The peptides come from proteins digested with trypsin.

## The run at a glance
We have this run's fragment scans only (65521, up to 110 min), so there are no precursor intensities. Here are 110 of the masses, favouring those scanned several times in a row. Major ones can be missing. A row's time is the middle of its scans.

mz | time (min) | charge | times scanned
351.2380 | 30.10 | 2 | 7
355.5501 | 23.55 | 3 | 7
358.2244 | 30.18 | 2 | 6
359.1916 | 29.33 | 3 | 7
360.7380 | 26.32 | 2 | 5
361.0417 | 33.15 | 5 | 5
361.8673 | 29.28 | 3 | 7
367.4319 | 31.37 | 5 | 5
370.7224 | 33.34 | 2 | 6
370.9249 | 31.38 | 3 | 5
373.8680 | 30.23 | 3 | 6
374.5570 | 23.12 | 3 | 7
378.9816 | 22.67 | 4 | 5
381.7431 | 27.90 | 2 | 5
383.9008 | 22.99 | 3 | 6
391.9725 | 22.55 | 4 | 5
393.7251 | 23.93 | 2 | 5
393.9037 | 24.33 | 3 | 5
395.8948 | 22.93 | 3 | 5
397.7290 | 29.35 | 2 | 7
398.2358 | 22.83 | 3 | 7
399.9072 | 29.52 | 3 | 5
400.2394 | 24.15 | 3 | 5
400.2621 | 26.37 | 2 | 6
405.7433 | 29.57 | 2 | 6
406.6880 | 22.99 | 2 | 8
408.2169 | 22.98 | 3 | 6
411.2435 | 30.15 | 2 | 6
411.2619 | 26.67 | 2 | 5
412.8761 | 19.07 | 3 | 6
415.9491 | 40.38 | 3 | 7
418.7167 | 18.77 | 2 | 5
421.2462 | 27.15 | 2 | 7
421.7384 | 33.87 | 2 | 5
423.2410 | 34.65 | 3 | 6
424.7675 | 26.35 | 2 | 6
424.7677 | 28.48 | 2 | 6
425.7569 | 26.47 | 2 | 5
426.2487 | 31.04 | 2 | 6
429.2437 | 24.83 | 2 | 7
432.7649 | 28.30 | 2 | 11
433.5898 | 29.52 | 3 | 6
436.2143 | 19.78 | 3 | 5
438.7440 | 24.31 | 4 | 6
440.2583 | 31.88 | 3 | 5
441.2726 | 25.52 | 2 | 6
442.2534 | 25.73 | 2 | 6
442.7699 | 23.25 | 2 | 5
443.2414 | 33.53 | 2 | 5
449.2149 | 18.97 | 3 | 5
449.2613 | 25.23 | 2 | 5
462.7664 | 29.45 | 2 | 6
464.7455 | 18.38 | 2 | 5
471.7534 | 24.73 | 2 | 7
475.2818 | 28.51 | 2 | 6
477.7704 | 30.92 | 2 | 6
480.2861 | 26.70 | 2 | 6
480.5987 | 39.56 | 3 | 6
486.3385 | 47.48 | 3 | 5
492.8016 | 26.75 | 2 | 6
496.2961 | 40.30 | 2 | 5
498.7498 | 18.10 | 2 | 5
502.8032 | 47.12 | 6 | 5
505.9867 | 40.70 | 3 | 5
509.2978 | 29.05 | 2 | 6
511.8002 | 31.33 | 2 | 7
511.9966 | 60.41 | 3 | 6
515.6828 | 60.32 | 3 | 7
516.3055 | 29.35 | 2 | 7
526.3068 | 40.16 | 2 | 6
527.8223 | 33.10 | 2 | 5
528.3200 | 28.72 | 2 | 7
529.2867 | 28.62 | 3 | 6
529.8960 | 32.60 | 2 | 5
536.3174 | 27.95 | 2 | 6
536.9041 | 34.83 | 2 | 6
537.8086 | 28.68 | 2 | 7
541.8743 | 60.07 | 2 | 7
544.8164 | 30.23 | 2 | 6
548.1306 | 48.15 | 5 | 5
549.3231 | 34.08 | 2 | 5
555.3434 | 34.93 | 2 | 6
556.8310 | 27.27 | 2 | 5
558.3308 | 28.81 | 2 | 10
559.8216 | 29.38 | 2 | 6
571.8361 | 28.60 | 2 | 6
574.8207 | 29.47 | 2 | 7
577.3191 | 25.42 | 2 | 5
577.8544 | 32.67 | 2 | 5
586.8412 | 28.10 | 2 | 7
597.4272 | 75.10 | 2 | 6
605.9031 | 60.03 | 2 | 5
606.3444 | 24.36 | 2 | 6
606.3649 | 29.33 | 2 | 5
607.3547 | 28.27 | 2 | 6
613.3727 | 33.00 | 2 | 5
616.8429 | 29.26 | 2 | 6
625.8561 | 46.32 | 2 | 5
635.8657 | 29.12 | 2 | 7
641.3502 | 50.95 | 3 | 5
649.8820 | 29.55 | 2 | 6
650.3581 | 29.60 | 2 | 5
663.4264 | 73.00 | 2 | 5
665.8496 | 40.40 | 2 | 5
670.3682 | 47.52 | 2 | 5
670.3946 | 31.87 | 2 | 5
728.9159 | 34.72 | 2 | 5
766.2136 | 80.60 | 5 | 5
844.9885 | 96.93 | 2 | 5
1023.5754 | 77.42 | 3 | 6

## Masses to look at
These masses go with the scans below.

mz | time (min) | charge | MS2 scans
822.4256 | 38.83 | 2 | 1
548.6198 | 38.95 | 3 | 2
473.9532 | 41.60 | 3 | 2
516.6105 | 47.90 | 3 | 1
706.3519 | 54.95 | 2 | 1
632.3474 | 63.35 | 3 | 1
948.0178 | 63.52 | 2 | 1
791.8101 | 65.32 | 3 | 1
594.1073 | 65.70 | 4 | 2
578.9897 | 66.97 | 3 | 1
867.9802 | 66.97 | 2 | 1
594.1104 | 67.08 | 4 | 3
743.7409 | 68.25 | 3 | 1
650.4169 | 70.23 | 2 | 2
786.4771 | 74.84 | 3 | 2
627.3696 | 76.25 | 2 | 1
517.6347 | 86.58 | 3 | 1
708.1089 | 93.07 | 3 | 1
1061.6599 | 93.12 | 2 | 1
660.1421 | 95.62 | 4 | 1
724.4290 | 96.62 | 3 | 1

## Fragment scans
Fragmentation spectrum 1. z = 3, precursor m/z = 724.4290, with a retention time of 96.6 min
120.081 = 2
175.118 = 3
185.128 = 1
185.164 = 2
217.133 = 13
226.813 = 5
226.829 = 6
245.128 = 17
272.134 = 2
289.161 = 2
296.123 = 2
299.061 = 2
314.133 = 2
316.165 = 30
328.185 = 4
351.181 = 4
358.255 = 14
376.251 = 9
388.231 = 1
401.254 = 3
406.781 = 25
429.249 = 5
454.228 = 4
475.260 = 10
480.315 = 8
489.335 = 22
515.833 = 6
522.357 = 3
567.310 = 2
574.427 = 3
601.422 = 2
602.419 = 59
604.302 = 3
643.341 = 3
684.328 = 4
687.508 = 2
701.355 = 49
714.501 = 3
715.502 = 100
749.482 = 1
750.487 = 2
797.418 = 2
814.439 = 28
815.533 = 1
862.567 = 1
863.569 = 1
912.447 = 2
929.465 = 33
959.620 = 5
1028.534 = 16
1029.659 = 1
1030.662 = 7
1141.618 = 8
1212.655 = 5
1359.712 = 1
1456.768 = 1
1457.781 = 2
Candidate peptides: {"[TMTpro]-ALILPFALVDLPESVNR": "confident, 99%"}
Fragment matches:
m/z 120.081: Imm-F
m/z 175.118: y1
m/z 185.128: int(AL)
m/z 217.133: int(PF-CO)
m/z 245.128: int(PF)
m/z 272.134: y2-NH3
m/z 289.161: y2
m/z 296.123: int(PES-H2O)
m/z 314.133: int(PES)
m/z 316.165: int(PFA)
m/z 328.185: int(LVD)
m/z 351.181: y6^2
m/z 376.251: b1
m/z 388.231: y3
m/z 429.249: int(LPFA)
m/z 475.260: y4
m/z 489.335: b2
m/z 574.427: a3
m/z 602.419: b3
m/z 604.302: y5
m/z 643.341: int(PFALVD)
m/z 684.328: y6-NH3
m/z 687.508: a4
m/z 701.355: y6
m/z 715.502: b4
m/z 797.418: y7-NH3
m/z 814.439: y7
m/z 912.447: y8-NH3
m/z 929.465: y8
m/z 959.620: b6
m/z 1028.534: y9
m/z 1030.662: b7
m/z 1141.618: y10
m/z 1212.655: y11
m/z 1359.712: y12
m/z 1456.768: y13
m/z 1457.781: y13 isotope

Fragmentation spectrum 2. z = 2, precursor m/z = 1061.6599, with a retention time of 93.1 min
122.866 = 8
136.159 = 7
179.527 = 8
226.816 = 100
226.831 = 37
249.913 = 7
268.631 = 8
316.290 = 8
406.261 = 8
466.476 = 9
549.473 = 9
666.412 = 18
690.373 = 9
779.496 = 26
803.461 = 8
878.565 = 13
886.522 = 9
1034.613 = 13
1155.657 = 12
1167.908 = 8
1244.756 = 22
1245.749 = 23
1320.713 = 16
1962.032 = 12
Candidate peptides: {"[TMTpro]-TLFLVPLGNADLLK[TMTpro]": "fairly confident, 90%"}
Fragment matches:
m/z 406.261: b1
m/z 666.412: b3
m/z 779.496: b4
m/z 878.565: b5
m/z 1034.613: y7
m/z 1244.756: y9
m/z 1245.749: y9 isotope

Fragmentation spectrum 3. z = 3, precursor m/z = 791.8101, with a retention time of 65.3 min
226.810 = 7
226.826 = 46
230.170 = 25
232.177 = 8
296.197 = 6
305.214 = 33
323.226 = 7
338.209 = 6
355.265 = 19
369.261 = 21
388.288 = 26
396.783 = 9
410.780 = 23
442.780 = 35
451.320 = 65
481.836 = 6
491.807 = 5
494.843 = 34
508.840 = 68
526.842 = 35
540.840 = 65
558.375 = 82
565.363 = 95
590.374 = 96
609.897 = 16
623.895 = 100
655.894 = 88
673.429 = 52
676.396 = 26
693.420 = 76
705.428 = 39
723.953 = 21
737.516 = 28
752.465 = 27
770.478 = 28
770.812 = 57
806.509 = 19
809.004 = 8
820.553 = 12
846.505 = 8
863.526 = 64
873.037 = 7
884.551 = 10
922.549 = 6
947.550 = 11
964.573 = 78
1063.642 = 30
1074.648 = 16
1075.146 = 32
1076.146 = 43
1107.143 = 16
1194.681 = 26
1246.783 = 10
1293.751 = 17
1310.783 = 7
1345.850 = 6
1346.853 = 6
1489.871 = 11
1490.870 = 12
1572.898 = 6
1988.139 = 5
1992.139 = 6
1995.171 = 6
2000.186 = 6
Candidate peptides: {"[TMTpro]-K[TMTpro]M[Oxidation]PVVMVTGLQNK[TMTpro]": "confident, 99%"}
Fragment matches:
m/z 296.197: int(PVV)
m/z 305.214: whole tag
m/z 369.261: b1^2
m/z 442.780: b2^2
m/z 451.320: y1
m/z 540.840: b4^2
m/z 565.363: y2
m/z 590.374: b5^2
m/z 655.894: b6^2
m/z 676.396: y3-NH3
m/z 693.420: y3
m/z 705.428: b7^2
m/z 737.516: b1
m/z 770.478: prec-CH4SO^3
m/z 770.812: prec-CH4SO^3 isotope
m/z 806.509: y4
m/z 820.553: b2-CH4SO
m/z 846.505: y5-NH3
m/z 863.526: y5
m/z 884.551: b2
m/z 947.550: y6-NH3
m/z 964.573: y6
m/z 1063.642: y7
m/z 1194.681: y8
m/z 1246.783: b6-CH4SO
m/z 1293.751: y9
m/z 1310.783: b6
m/z 1345.850: b7-CH4SO
m/z 1346.853: b7-CH4SO isotope
m/z 1489.871: y11
m/z 1490.870: y11 isotope

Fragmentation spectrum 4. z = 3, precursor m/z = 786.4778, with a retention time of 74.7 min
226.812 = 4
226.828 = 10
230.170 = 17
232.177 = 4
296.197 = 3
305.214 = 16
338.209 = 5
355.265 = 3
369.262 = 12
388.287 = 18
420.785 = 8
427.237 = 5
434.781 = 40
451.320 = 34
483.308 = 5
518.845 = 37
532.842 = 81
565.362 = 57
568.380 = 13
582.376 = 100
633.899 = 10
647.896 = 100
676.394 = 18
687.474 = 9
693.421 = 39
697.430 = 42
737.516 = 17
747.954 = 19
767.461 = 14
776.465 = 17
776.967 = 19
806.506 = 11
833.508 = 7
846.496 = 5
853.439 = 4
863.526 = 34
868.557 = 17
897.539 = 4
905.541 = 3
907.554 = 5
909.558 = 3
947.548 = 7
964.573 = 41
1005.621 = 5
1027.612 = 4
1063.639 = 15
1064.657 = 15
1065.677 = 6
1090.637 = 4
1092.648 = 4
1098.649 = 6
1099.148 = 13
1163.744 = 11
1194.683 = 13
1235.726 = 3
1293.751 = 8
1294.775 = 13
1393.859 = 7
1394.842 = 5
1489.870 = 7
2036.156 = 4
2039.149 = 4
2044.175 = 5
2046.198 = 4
Relative to scan 3, this peptide measures about 16.00 Da lighter. Recurring here: that scan's y3, y4, y5, y6, y7, y8, y9 and y11. Moved by the same mass, divided by the ion's charge: that scan's b2 to 868.557, b2^2 to 434.781, b4^2 to 532.842, b5^2 to 582.376, b6 to 1294.775.
Candidate peptides: {"[TMTpro]-K[TMTpro]MPVVMVTGLQNK[TMTpro]": "confident, 99%"}
Fragment matches:
m/z 296.197: int(PVV)
m/z 305.214: whole tag
m/z 369.262: b1^2
m/z 427.237: int(MPVV)
m/z 434.781: b2^2
m/z 451.320: y1
m/z 483.308: b3^2
m/z 532.842: b4^2
m/z 565.362: y2
m/z 582.376: b5^2
m/z 647.896: b6^2
m/z 676.394: y3-NH3
m/z 693.421: y3
m/z 697.430: b7^2
m/z 737.516: b1
m/z 747.954: b8^2
m/z 767.461: b9-H2O^2
m/z 776.465: b9^2
m/z 776.967: b9^2 isotope
m/z 806.506: y4
m/z 846.496: y5-NH3
m/z 863.526: y5
m/z 868.557: b2
m/z 947.548: y6-NH3
m/z 964.573: y6
m/z 1063.639: y7
m/z 1163.744: b5
m/z 1194.683: y8
m/z 1293.751: y9
m/z 1294.775: b6
m/z 1393.859: b7
m/z 1489.870: y11

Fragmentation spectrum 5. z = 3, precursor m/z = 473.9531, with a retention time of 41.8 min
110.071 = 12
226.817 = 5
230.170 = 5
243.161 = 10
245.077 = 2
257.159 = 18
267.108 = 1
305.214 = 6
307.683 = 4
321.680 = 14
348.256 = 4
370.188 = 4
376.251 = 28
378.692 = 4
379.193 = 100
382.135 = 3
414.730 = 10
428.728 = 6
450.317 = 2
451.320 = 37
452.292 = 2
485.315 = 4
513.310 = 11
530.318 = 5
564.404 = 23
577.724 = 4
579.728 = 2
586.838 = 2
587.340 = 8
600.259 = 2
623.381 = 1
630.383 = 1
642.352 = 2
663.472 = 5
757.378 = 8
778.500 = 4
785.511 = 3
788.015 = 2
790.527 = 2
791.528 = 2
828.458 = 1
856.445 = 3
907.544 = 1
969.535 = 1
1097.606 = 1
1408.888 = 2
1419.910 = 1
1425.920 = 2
Candidate peptides: {"[TMTpro]-AHEDVIK[TMTpro]": "tentative, 50%", "[TMTpro]-AHEDVLK[TMTpro]": "tentative, 50%"}
Leucine and isoleucine cannot be told apart here.
Fragment matches (best match):
m/z 110.071: Imm-H
m/z 245.077: int(ED)
m/z 257.159: b2^2
m/z 267.108: int(HE)
m/z 305.214: whole tag
m/z 321.680: b3^2
m/z 348.256: a1
m/z 370.188: b4-H2O^2
m/z 376.251: b1
m/z 379.193: b4^2
m/z 382.135: int(HED)
m/z 428.728: b5^2
m/z 451.320: y1
m/z 485.315: a2
m/z 513.310: b2
m/z 564.404: y2
m/z 642.352: b3
m/z 663.472: y3
m/z 757.378: b4
m/z 778.500: y4
m/z 828.458: a5
m/z 856.445: b5
m/z 907.544: y5
m/z 969.535: b6

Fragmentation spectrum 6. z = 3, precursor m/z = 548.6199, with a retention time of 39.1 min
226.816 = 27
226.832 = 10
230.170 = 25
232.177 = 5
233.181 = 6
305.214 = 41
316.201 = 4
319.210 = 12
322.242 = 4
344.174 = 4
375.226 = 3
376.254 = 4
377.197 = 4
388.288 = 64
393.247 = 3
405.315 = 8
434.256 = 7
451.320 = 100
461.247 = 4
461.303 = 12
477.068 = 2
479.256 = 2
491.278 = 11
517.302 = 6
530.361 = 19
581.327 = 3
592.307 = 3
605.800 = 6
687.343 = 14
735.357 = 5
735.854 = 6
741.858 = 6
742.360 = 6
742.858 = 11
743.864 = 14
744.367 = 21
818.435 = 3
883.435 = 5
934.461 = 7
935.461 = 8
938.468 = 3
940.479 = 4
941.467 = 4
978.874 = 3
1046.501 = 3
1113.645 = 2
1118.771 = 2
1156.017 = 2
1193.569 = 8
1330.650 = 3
Candidate peptides: {"[TMTpro]-EFYGRPEQASR": "fairly confident, 90%"}
Fragment matches:
m/z 305.214: whole tag
m/z 344.174: y6^2
m/z 434.256: b1
m/z 461.247: y4
m/z 479.256: b5^2
m/z 581.327: b2
m/z 592.307: b7^2
m/z 605.800: y10^2
m/z 687.343: y6
m/z 735.357: b10^2
m/z 735.854: b10^2 isotope
m/z 883.435: y8-NH3
m/z 940.479: b5-NH3
m/z 1046.501: y9-NH3
m/z 1193.569: y10-NH3

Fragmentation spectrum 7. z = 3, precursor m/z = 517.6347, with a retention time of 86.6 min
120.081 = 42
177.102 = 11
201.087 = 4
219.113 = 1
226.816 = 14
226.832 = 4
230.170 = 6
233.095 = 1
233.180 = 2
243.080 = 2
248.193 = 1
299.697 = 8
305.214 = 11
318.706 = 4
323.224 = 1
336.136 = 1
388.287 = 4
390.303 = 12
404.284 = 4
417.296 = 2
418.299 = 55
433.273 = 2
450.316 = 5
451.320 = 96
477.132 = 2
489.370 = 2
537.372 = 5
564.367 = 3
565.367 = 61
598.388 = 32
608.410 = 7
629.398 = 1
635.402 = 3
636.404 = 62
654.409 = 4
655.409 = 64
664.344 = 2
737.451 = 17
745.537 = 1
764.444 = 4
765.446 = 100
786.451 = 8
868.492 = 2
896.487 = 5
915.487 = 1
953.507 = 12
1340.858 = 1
Candidate peptides: {"[TMTpro]-LFAEMGFK[TMTpro]": "confident, 99%"}
Fragment matches:
m/z 120.081: Imm-F
m/z 201.087: int(AE)
m/z 219.113: int(FA)
m/z 299.697: y2^2
m/z 305.214: whole tag
m/z 336.136: int(MGF)
m/z 390.303: a1
m/z 418.299: b1
m/z 451.320: y1
m/z 537.372: a2
m/z 565.367: b2
m/z 598.388: y2
m/z 608.410: a3
m/z 636.404: b3
m/z 655.409: y3
m/z 737.451: a4
m/z 765.446: b4
m/z 786.451: y4
m/z 868.492: a5
m/z 896.487: b5
m/z 915.487: y5
m/z 953.507: b6

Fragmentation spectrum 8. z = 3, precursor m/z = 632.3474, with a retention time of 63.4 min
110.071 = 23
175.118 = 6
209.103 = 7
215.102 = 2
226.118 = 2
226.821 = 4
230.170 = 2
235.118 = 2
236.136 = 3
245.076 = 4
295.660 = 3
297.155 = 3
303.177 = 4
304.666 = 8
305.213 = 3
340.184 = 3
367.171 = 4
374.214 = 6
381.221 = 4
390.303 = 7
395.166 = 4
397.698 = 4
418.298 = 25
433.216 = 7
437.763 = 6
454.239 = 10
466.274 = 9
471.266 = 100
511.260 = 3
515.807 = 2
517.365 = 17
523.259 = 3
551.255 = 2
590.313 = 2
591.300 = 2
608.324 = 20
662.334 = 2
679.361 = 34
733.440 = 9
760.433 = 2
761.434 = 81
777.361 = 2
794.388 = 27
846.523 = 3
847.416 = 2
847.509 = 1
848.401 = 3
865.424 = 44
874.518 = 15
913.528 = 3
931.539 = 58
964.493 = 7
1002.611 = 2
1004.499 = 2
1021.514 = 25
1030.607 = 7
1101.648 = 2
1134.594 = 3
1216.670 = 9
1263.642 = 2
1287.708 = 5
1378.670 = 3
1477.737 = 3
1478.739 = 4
Candidate peptides: {"[TMTpro]-IVDELGVADAHPAGAR": "confident, 99%"}
Fragment matches:
m/z 110.071: Imm-H
m/z 175.118: y1
m/z 209.103: int(AH)
m/z 215.102: int(VD)
m/z 226.118: int(PAG)
m/z 235.118: int(HP)
m/z 236.136: y5^2
m/z 245.076: int(DE)
m/z 297.155: int(PAGA)
m/z 303.177: y3
m/z 304.666: y6^2
m/z 305.213: whole tag
m/z 340.184: y7^2
m/z 374.214: y4
m/z 390.303: a1
m/z 395.166: int(ADAH)
m/z 397.698: y8^2
m/z 418.298: b1
m/z 433.216: y9^2
m/z 454.239: y5-NH3
m/z 471.266: y5
m/z 511.260: y11^2
m/z 517.365: b2
m/z 591.300: y6-NH3
m/z 608.324: y6
m/z 662.334: y7-NH3
m/z 679.361: y7
m/z 733.440: a4
m/z 761.434: b4
m/z 777.361: y8-NH3
m/z 794.388: y8
m/z 846.523: a5
m/z 847.416: y9-H2O
m/z 848.401: y9-NH3
m/z 865.424: y9
m/z 874.518: b5
m/z 913.528: b6-H2O
m/z 931.539: b6
m/z 964.493: y10
m/z 1002.611: a7
m/z 1021.514: y11
m/z 1030.607: b7
m/z 1101.648: b8
m/z 1134.594: y12
m/z 1216.670: b9
m/z 1263.642: y13
m/z 1287.708: b10
m/z 1378.670: y14
m/z 1477.737: y15
m/z 1478.739: y15 isotope

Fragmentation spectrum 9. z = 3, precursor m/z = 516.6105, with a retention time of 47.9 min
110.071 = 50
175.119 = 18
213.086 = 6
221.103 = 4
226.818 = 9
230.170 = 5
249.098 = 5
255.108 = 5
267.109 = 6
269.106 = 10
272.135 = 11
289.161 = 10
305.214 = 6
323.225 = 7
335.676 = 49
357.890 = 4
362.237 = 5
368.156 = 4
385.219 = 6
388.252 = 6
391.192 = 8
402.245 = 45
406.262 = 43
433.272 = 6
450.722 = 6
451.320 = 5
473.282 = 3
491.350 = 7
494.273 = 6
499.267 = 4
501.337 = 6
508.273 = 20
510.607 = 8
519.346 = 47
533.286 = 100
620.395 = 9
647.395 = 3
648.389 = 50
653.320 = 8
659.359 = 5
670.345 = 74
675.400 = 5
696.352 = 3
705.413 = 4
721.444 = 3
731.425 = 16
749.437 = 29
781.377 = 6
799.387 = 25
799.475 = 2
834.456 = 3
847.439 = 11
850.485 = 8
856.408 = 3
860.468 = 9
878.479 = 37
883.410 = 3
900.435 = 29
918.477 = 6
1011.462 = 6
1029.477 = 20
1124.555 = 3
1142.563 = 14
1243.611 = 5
Candidate peptides: {"[TMTpro]-TLETEHMLNR": "confident, 99%"}
Fragment matches:
m/z 110.071: Imm-H
m/z 175.119: y1
m/z 249.098: int(EH-H2O)
m/z 267.109: int(EH)
m/z 269.106: int(HM)
m/z 272.135: y2-NH3
m/z 289.161: y2
m/z 305.214: whole tag
m/z 335.676: y5^2
m/z 368.156: int(TEH)
m/z 385.219: y3-NH3
m/z 391.192: y6-H2O^2
m/z 402.245: y3
m/z 406.262: b1
m/z 450.722: y7^2
m/z 491.350: a2
m/z 499.267: b6-H2O^2
m/z 501.337: b2-H2O
m/z 508.273: b6^2
m/z 510.607: prec-H2O^3
m/z 519.346: b2
m/z 533.286: y4
m/z 620.395: a3
m/z 648.389: b3
m/z 653.320: y5-NH3
m/z 670.345: y5
m/z 721.444: a4
m/z 731.425: b4-H2O
m/z 749.437: b4
m/z 781.377: y6-H2O
m/z 799.387: y6
m/z 850.485: a5
m/z 860.468: b5-H2O
m/z 878.479: b5
m/z 883.410: y7-NH3
m/z 900.435: y7
m/z 1011.462: y8-H2O
m/z 1029.477: y8
m/z 1124.555: y9-H2O
m/z 1142.563: y9

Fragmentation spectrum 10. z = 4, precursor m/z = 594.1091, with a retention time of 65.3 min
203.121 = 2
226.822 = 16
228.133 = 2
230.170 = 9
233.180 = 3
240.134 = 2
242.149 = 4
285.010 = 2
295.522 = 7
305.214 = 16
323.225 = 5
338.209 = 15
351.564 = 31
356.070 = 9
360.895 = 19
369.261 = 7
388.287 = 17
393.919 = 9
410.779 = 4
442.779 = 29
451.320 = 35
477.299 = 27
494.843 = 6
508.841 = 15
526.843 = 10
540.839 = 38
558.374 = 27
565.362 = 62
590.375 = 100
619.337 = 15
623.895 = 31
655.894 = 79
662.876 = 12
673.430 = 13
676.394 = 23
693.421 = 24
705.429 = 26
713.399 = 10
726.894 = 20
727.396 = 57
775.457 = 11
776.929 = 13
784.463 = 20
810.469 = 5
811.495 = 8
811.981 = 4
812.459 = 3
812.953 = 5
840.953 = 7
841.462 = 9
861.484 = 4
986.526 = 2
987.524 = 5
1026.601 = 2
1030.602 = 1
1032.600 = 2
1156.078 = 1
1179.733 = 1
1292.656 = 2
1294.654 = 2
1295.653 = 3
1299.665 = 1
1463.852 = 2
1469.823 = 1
Same neutral mass as scan 3, in a different charge state and at about the same time. Shared peaks include that scan's b2^2, b4^2, b5^2, b6^2, b7^2, y1, y2 and y3.
Candidate peptides: {"[TMTpro]-K[TMTpro]M[Oxidation]PVVMVTGLQNK[TMTpro]": "confident, 99%"}
Fragment matches:
m/z 242.149: int(LQ)
m/z 305.214: whole tag
m/z 369.261: b1^2
m/z 442.779: b2^2
m/z 451.320: y1
m/z 540.839: b4^2
m/z 565.362: y2
m/z 590.375: b5^2
m/z 655.894: b6^2
m/z 676.394: y3-NH3
m/z 693.421: y3
m/z 705.429: b7^2
m/z 775.457: b9-H2O^2
m/z 784.463: b9^2
m/z 1179.733: b5

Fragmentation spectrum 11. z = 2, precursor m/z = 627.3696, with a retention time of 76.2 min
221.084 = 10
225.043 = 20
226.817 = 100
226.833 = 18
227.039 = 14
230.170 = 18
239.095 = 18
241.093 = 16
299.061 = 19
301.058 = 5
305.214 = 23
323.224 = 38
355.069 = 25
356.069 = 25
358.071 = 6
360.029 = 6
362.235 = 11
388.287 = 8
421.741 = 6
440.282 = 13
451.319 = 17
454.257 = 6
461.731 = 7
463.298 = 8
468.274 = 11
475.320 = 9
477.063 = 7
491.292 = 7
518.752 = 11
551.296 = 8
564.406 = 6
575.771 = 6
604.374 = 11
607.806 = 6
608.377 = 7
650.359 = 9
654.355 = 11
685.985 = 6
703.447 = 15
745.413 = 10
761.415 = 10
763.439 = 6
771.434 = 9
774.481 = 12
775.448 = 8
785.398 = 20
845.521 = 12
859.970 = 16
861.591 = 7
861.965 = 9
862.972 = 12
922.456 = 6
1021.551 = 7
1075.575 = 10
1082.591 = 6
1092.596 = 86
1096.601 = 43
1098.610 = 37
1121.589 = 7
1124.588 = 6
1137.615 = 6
Candidate peptides: {"[TMTpro]-WLVAAYAR": "fairly confident, 90%"}
Fragment matches:
m/z 305.214: whole tag
m/z 463.298: a1
m/z 491.292: b1
m/z 551.296: y5
m/z 604.374: b2
m/z 650.359: y6
m/z 703.447: b3
m/z 763.439: y7
m/z 774.481: b4
m/z 845.521: b5

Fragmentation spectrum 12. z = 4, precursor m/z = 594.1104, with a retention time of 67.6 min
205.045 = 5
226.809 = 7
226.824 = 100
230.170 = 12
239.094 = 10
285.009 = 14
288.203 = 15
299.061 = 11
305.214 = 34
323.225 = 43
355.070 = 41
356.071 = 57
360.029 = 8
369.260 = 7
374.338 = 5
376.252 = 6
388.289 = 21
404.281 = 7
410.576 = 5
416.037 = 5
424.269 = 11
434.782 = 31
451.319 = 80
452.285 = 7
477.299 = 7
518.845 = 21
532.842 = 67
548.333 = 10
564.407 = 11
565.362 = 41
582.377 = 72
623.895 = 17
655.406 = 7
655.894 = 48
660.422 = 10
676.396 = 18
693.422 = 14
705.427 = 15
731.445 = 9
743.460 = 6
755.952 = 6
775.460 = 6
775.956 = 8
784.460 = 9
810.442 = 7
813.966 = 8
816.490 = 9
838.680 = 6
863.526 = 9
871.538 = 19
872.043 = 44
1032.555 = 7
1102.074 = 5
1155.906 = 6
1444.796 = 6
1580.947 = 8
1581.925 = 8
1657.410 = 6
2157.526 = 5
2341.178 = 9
Same neutral mass as scan 3, in a different charge state, but 2 min later. A modification may sit on another residue here, which would move the fragments between the two sites. The peaks in common include that scan's b1^2, b6^2, b7^2, y1, y2, y3 and y5.
Candidate peptides: {"[TMTpro]-K[TMTpro]MPVVM[Oxidation]VTGLQNK[TMTpro]": "confident, 99%"}
Fragment matches:
m/z 305.214: whole tag
m/z 369.260: b1^2
m/z 434.782: b2^2
m/z 451.319: y1
m/z 532.842: b4^2
m/z 548.333: y2-NH3
m/z 565.362: y2
m/z 582.377: b5^2
m/z 655.894: b6^2
m/z 676.396: y3-NH3
m/z 693.422: y3
m/z 705.427: b7^2
m/z 755.952: b8^2
m/z 775.460: b9-H2O^2
m/z 775.956: b9-NH3^2
m/z 784.460: b9^2
m/z 810.442: y12-NH3^2
m/z 863.526: y5

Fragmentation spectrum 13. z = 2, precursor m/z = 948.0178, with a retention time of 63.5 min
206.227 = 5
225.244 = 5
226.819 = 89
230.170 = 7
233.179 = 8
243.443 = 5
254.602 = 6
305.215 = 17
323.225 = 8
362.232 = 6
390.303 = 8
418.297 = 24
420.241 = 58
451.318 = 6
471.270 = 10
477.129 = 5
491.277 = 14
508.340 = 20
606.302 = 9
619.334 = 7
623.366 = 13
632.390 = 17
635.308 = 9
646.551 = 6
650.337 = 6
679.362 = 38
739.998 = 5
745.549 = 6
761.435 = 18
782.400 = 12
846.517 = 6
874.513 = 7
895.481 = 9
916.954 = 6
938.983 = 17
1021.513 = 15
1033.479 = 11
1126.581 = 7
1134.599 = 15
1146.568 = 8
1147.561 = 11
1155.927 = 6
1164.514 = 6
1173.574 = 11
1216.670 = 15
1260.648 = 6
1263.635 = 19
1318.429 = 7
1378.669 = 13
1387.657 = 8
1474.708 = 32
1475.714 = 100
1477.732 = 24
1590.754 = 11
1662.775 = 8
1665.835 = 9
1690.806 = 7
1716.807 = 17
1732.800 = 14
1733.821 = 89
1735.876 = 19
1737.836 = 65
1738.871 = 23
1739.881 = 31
The same neutral mass as scan 8, at another charge and at about the same time. The peaks in common include scan 8's b9, y5, y7, y11, y12, y13, y14 and y15.
Candidate peptides: {"[TMTpro]-IVDELGVADAHPAGAR": "fairly confident, 90%"}
Fragment matches:
m/z 305.215: whole tag
m/z 390.303: a1
m/z 418.297: b1
m/z 471.270: y5
m/z 632.390: b3
m/z 679.362: y7
m/z 761.435: b4
m/z 846.517: a5
m/z 874.513: b5
m/z 1021.513: y11
m/z 1134.599: y12
m/z 1216.670: b9
m/z 1263.635: y13
m/z 1378.669: y14
m/z 1477.732: y15

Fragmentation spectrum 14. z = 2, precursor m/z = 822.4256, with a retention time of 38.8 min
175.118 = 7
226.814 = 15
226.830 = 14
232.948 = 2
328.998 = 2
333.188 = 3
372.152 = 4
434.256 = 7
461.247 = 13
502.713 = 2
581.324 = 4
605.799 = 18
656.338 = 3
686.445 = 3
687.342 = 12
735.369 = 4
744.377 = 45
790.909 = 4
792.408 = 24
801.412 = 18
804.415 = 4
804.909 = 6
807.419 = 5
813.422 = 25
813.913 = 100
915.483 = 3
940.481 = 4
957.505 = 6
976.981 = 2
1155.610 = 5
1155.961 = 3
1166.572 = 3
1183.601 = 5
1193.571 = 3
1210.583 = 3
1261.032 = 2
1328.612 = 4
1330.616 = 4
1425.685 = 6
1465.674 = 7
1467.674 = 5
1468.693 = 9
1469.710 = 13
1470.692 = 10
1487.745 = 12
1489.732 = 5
The same neutral mass as scan 6, in a different charge state and at about the same time. The peaks in common include that scan's b1, b2, b10^2, y4, y6 and y10^2.
Candidate peptides: {"[TMTpro]-EFYGRPEQASR": "confident, 99%"}
Fragment matches:
m/z 175.118: y1
m/z 333.188: y3
m/z 434.256: b1
m/z 461.247: y4
m/z 581.324: b2
m/z 605.799: y10^2
m/z 656.338: b8^2
m/z 687.342: y6
m/z 735.369: b10^2
m/z 744.377: b3
m/z 801.412: b4
m/z 813.422: prec-H2O^2
m/z 813.913: prec-NH3^2
m/z 940.481: b5-NH3
m/z 957.505: b5
m/z 1155.610: a7
m/z 1166.572: b7-NH3
m/z 1183.601: b7
m/z 1193.571: y10-NH3
m/z 1210.583: y10
m/z 1469.710: b10

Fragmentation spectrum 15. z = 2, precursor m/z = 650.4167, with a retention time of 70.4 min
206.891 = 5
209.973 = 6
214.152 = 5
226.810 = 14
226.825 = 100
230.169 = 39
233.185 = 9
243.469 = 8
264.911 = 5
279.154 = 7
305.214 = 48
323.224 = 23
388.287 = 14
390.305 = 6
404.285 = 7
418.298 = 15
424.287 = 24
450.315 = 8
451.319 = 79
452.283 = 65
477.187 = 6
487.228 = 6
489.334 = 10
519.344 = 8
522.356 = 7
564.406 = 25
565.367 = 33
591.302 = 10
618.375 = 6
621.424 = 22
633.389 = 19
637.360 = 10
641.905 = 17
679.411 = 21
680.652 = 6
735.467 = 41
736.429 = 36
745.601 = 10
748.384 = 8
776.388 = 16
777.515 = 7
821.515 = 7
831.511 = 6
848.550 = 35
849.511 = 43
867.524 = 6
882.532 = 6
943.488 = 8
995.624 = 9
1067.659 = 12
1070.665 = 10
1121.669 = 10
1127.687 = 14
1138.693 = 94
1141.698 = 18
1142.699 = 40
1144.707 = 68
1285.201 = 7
Candidate peptides: {"[TMTpro]-FIGGGLK[TMTpro]": "fairly confident, 95%"}
Fragment matches:
m/z 305.214: whole tag
m/z 424.287: a1
m/z 451.319: y1
m/z 452.283: b1
m/z 564.406: y2
m/z 565.367: b2
m/z 621.424: y3
m/z 641.905: prec-NH3^2
m/z 679.411: b4
m/z 735.467: y5
m/z 736.429: b5
m/z 821.515: a6
m/z 831.511: b6-H2O
m/z 848.550: y6
m/z 849.511: b6

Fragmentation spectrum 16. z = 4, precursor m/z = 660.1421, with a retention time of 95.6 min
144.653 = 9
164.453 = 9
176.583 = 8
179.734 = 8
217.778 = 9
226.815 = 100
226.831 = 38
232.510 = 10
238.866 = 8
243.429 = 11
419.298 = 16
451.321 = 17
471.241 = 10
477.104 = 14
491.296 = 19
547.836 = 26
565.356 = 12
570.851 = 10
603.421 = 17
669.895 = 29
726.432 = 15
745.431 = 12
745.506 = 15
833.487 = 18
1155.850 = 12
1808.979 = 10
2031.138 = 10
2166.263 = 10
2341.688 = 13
Candidate peptides: {"[TMTpro]-K[TMTpro]EDIPFLVDFFLNK[TMTpro]": "confident, 98%"}
Fragment matches:
m/z 451.321: y1
m/z 491.296: b3^2
m/z 547.836: b4^2
m/z 565.356: y2
m/z 669.895: b6^2
m/z 726.432: b7^2
m/z 833.487: b9^2

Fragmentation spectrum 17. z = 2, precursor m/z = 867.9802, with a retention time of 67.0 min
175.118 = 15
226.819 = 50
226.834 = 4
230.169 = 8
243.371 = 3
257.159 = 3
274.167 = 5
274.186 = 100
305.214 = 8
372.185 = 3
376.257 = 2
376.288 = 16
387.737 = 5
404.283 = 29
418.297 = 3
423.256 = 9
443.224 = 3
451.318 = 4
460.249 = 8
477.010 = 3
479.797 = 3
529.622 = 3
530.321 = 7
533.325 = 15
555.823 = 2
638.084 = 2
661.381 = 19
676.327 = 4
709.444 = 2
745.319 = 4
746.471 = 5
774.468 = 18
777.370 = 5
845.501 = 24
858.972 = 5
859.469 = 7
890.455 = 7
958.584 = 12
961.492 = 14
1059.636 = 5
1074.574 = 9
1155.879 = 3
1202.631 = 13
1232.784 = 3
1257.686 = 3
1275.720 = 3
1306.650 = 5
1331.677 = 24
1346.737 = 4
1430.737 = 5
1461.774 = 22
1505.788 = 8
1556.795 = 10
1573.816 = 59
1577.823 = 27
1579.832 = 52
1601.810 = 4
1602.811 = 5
Candidate peptides: {"[TMTpro]-VEQLALTSEADVR": "leaning, 65%", "[TMTpro]-VEQIALTSEADVR": "doubtful, 35%"}
Leucine and isoleucine cannot be told apart here.
Fragment matches (best match):
m/z 175.118: y1
m/z 257.159: y2-NH3
m/z 274.186: y2
m/z 305.214: whole tag
m/z 372.185: y3-NH3
m/z 376.288: a1
m/z 404.283: b1
m/z 443.224: y4-NH3
m/z 460.249: y4
m/z 533.325: b2
m/z 661.381: b3
m/z 676.327: y6
m/z 746.471: a4
m/z 774.468: b4
m/z 777.370: y7
m/z 845.501: b5
m/z 858.972: prec-H2O^2
m/z 859.469: prec-NH3^2
m/z 890.455: y8
m/z 958.584: b6
m/z 961.492: y9
m/z 1059.636: b7
m/z 1074.574: y10
m/z 1202.631: y11
m/z 1257.686: b9-H2O
m/z 1275.720: b9
m/z 1331.677: y12
m/z 1346.737: b10
m/z 1461.774: b11

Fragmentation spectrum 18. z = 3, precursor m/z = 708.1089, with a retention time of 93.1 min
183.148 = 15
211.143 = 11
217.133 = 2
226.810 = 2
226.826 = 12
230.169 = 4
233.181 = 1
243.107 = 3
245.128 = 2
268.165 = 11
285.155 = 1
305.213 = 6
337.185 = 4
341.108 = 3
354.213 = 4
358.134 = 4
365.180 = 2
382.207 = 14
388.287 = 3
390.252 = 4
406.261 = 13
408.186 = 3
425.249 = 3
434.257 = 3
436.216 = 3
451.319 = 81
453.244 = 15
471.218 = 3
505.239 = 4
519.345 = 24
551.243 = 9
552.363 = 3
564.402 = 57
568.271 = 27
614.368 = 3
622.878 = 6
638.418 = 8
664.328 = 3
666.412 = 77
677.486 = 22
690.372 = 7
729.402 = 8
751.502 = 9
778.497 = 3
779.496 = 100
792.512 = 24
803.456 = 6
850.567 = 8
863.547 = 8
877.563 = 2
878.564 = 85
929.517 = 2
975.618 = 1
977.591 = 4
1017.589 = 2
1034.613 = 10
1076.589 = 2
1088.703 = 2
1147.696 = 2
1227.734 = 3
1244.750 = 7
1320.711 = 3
Same neutral mass as scan 2, in a different charge state and at about the same time. The peaks in common include scan 2's b1, b3, b4, b5, y7 and y9.
Candidate peptides: {"[TMTpro]-TLFLVPLGNADLLK[TMTpro]": "confident, 99%"}
Fragment matches:
m/z 183.148: int(PL-CO)
m/z 211.143: int(PL)
m/z 243.107: int(GNA)
m/z 268.165: int(PLG)
m/z 285.155: int(LGN)
m/z 305.213: whole tag
m/z 358.134: int(GNAD)
m/z 382.207: int(PLGN)
m/z 406.261: b1
m/z 451.319: y1
m/z 453.244: int(PLGNA)
m/z 519.345: b2
m/z 564.402: y2
m/z 568.271: int(PLGNAD)
m/z 614.368: y9-NH3^2
m/z 622.878: y9^2
m/z 638.418: a3
m/z 666.412: b3
m/z 677.486: y3
m/z 751.502: a4
m/z 779.496: b4
m/z 792.512: y4
m/z 850.567: a5
m/z 863.547: y5
m/z 878.564: b5
m/z 975.618: b6
m/z 977.591: y6
m/z 1017.589: y7-NH3
m/z 1034.613: y7
m/z 1088.703: b7
m/z 1147.696: y8
m/z 1244.750: y9

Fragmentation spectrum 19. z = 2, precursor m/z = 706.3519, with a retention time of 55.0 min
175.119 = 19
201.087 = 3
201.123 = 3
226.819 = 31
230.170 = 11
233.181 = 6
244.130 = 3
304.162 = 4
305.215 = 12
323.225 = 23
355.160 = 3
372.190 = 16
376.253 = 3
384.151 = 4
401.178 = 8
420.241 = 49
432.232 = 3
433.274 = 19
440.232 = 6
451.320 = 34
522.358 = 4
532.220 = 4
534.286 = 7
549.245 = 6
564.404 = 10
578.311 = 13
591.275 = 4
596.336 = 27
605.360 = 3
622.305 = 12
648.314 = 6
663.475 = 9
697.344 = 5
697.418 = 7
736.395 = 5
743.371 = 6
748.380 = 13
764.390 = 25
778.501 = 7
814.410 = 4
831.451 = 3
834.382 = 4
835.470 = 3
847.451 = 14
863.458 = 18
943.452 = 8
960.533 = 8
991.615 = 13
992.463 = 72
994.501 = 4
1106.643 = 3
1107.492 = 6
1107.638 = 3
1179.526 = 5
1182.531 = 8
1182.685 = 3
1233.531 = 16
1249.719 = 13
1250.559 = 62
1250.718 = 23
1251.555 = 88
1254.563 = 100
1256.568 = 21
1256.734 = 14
Candidate peptides: {"[TMTpro]-DGTWVMNER": "confident, 99%"}
Fragment matches:
m/z 175.119: y1
m/z 304.162: y2
m/z 305.215: whole tag
m/z 401.178: y3-NH3
m/z 420.241: b1
m/z 532.220: y4-NH3
m/z 549.245: y4
m/z 578.311: b3
m/z 648.314: y5
m/z 697.344: prec-H2O^2
m/z 736.395: a4
m/z 764.390: b4
m/z 863.458: b5
m/z 992.463: y8
m/z 994.501: b6

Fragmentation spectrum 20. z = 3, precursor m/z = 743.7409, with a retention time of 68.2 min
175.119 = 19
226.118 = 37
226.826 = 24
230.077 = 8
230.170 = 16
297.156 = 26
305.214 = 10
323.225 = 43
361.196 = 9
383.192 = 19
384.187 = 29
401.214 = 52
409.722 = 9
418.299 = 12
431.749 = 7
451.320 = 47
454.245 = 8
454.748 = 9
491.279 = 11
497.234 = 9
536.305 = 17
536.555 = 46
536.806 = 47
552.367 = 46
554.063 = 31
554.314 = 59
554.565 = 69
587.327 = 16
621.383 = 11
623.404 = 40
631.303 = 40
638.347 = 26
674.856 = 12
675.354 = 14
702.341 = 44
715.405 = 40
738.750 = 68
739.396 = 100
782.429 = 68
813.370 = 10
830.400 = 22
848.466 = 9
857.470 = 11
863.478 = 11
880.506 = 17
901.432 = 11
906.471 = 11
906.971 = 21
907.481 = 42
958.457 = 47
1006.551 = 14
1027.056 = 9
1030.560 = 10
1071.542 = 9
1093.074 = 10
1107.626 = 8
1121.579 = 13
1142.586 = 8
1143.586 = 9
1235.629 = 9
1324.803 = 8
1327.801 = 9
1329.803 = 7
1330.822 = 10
Candidate peptides: {"[TMTpro]-GEFTPAVDNLQEATK[TMTpro] selected as M+1": "confident, 99%"}
Fragment matches:
m/z 305.214: whole tag
m/z 383.192: int(PAVD)
m/z 431.749: y5-H2O^2
m/z 451.320: y1
m/z 491.279: b2
m/z 497.234: int(PAVDN)
m/z 552.367: y2
m/z 554.314: y7^2
m/z 623.404: y3
m/z 638.347: b3
m/z 739.396: b4
m/z 863.478: y5-NH3
m/z 880.506: y5
m/z 907.481: b6
m/z 1006.551: b7
m/z 1107.626: y7
m/z 1121.579: b8
m/z 1235.629: b9

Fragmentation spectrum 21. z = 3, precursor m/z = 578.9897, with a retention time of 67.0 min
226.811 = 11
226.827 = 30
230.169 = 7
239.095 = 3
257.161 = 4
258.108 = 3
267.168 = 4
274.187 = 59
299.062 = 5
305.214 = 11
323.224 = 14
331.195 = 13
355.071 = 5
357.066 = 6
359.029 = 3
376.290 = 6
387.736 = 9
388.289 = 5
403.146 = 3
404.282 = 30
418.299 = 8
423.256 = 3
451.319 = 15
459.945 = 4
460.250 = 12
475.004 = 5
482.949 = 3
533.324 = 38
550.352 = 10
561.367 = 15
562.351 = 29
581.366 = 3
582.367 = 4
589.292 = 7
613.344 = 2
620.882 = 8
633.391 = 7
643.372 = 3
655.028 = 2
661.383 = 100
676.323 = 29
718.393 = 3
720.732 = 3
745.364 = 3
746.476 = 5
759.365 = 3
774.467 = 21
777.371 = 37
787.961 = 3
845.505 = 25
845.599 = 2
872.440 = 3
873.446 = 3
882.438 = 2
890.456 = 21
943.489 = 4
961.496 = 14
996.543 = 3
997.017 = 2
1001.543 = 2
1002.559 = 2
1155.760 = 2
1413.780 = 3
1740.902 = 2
Candidate peptides: {"[TMTpro]-VEQLALTSEADVR": "leaning, 65%", "[TMTpro]-VEQIALTSEADVR": "doubtful, 35%"}
Leucine and isoleucine cannot be told apart here.
Fragment matches (best match):
m/z 257.161: y2-NH3
m/z 258.108: int(EQ)
m/z 274.187: y2
m/z 305.214: whole tag
m/z 376.290: a1
m/z 403.146: int(SEAD)
m/z 404.282: b1
m/z 460.250: y4
m/z 533.324: b2
m/z 589.292: y5
m/z 633.391: a3
m/z 643.372: b3-H2O
m/z 661.383: b3
m/z 676.323: y6
m/z 746.476: a4
m/z 759.365: y7-H2O
m/z 774.467: b4
m/z 777.371: y7
m/z 845.505: b5
m/z 872.440: y8-H2O
m/z 873.446: y8-H2O isotope
m/z 890.456: y8
m/z 943.489: y9-H2O
m/z 961.496: y9

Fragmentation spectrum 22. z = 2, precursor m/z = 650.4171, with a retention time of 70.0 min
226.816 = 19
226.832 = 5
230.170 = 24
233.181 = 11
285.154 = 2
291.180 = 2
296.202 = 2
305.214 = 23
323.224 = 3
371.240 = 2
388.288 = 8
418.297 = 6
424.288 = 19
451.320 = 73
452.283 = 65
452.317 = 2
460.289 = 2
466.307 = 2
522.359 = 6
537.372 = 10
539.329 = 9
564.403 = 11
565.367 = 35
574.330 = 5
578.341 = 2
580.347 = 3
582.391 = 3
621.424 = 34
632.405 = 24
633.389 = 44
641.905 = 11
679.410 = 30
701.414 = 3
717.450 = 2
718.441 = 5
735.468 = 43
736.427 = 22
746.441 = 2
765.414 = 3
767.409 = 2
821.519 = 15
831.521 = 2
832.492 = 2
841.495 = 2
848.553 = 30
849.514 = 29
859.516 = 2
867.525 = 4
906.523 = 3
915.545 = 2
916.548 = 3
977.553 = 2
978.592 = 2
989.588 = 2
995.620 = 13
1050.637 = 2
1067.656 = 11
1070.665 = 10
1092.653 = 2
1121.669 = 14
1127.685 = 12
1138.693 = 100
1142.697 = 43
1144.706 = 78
Same precursor as scan 15 and at about the same time. Recurring here: scan 15's b4, b5, b6, y1, y2, y3, y5 and y6.
Candidate peptides: {"[TMTpro]-FIGGGLK[TMTpro]": "fairly confident, 95%"}
Fragment matches:
m/z 285.154: int(IGGG)
m/z 305.214: whole tag
m/z 424.288: a1
m/z 451.320: y1
m/z 452.283: b1
m/z 537.372: a2
m/z 564.403: y2
m/z 565.367: b2
m/z 621.424: y3
m/z 641.905: prec-NH3^2
m/z 679.410: b4
m/z 718.441: y5-NH3
m/z 735.468: y5
m/z 736.427: b5
m/z 821.519: a6
m/z 831.521: y6-NH3
m/z 848.553: y6
m/z 849.514: b6

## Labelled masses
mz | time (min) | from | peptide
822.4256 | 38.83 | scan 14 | [TMTpro]-EFYGRPEQASR
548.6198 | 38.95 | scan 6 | [TMTpro]-EFYGRPEQASR
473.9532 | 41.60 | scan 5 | [TMTpro]-AHEDVIK[TMTpro] (I or L uncertain)
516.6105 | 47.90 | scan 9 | [TMTpro]-TLETEHMLNR
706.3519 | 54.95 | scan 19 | [TMTpro]-DGTWVMNER
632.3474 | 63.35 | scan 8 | [TMTpro]-IVDELGVADAHPAGAR
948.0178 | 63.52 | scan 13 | [TMTpro]-IVDELGVADAHPAGAR
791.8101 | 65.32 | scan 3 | [TMTpro]-K[TMTpro]M[Oxidation]PVVMVTGLQNK[TMTpro]
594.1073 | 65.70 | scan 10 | [TMTpro]-K[TMTpro]M[Oxidation]PVVMVTGLQNK[TMTpro]
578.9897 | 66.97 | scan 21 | [TMTpro]-VEQLALTSEADVR (I or L uncertain)
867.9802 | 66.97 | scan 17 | [TMTpro]-VEQLALTSEADVR (I or L uncertain)
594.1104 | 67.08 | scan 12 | [TMTpro]-K[TMTpro]MPVVM[Oxidation]VTGLQNK[TMTpro]
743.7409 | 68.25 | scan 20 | [TMTpro]-GEFTPAVDNLQEATK[TMTpro] selected as M+1
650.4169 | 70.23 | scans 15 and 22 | [TMTpro]-FIGGGLK[TMTpro]
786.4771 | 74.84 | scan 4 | [TMTpro]-K[TMTpro]MPVVMVTGLQNK[TMTpro]
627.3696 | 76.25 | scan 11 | [TMTpro]-WLVAAYAR
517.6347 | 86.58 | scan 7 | [TMTpro]-LFAEMGFK[TMTpro]
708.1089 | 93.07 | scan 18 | [TMTpro]-TLFLVPLGNADLLK[TMTpro]
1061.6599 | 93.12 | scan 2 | [TMTpro]-TLFLVPLGNADLLK[TMTpro]
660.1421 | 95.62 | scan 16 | [TMTpro]-K[TMTpro]EDIPFLVDFFLNK[TMTpro]
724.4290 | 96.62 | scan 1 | [TMTpro]-ALILPFALVDLPESVNR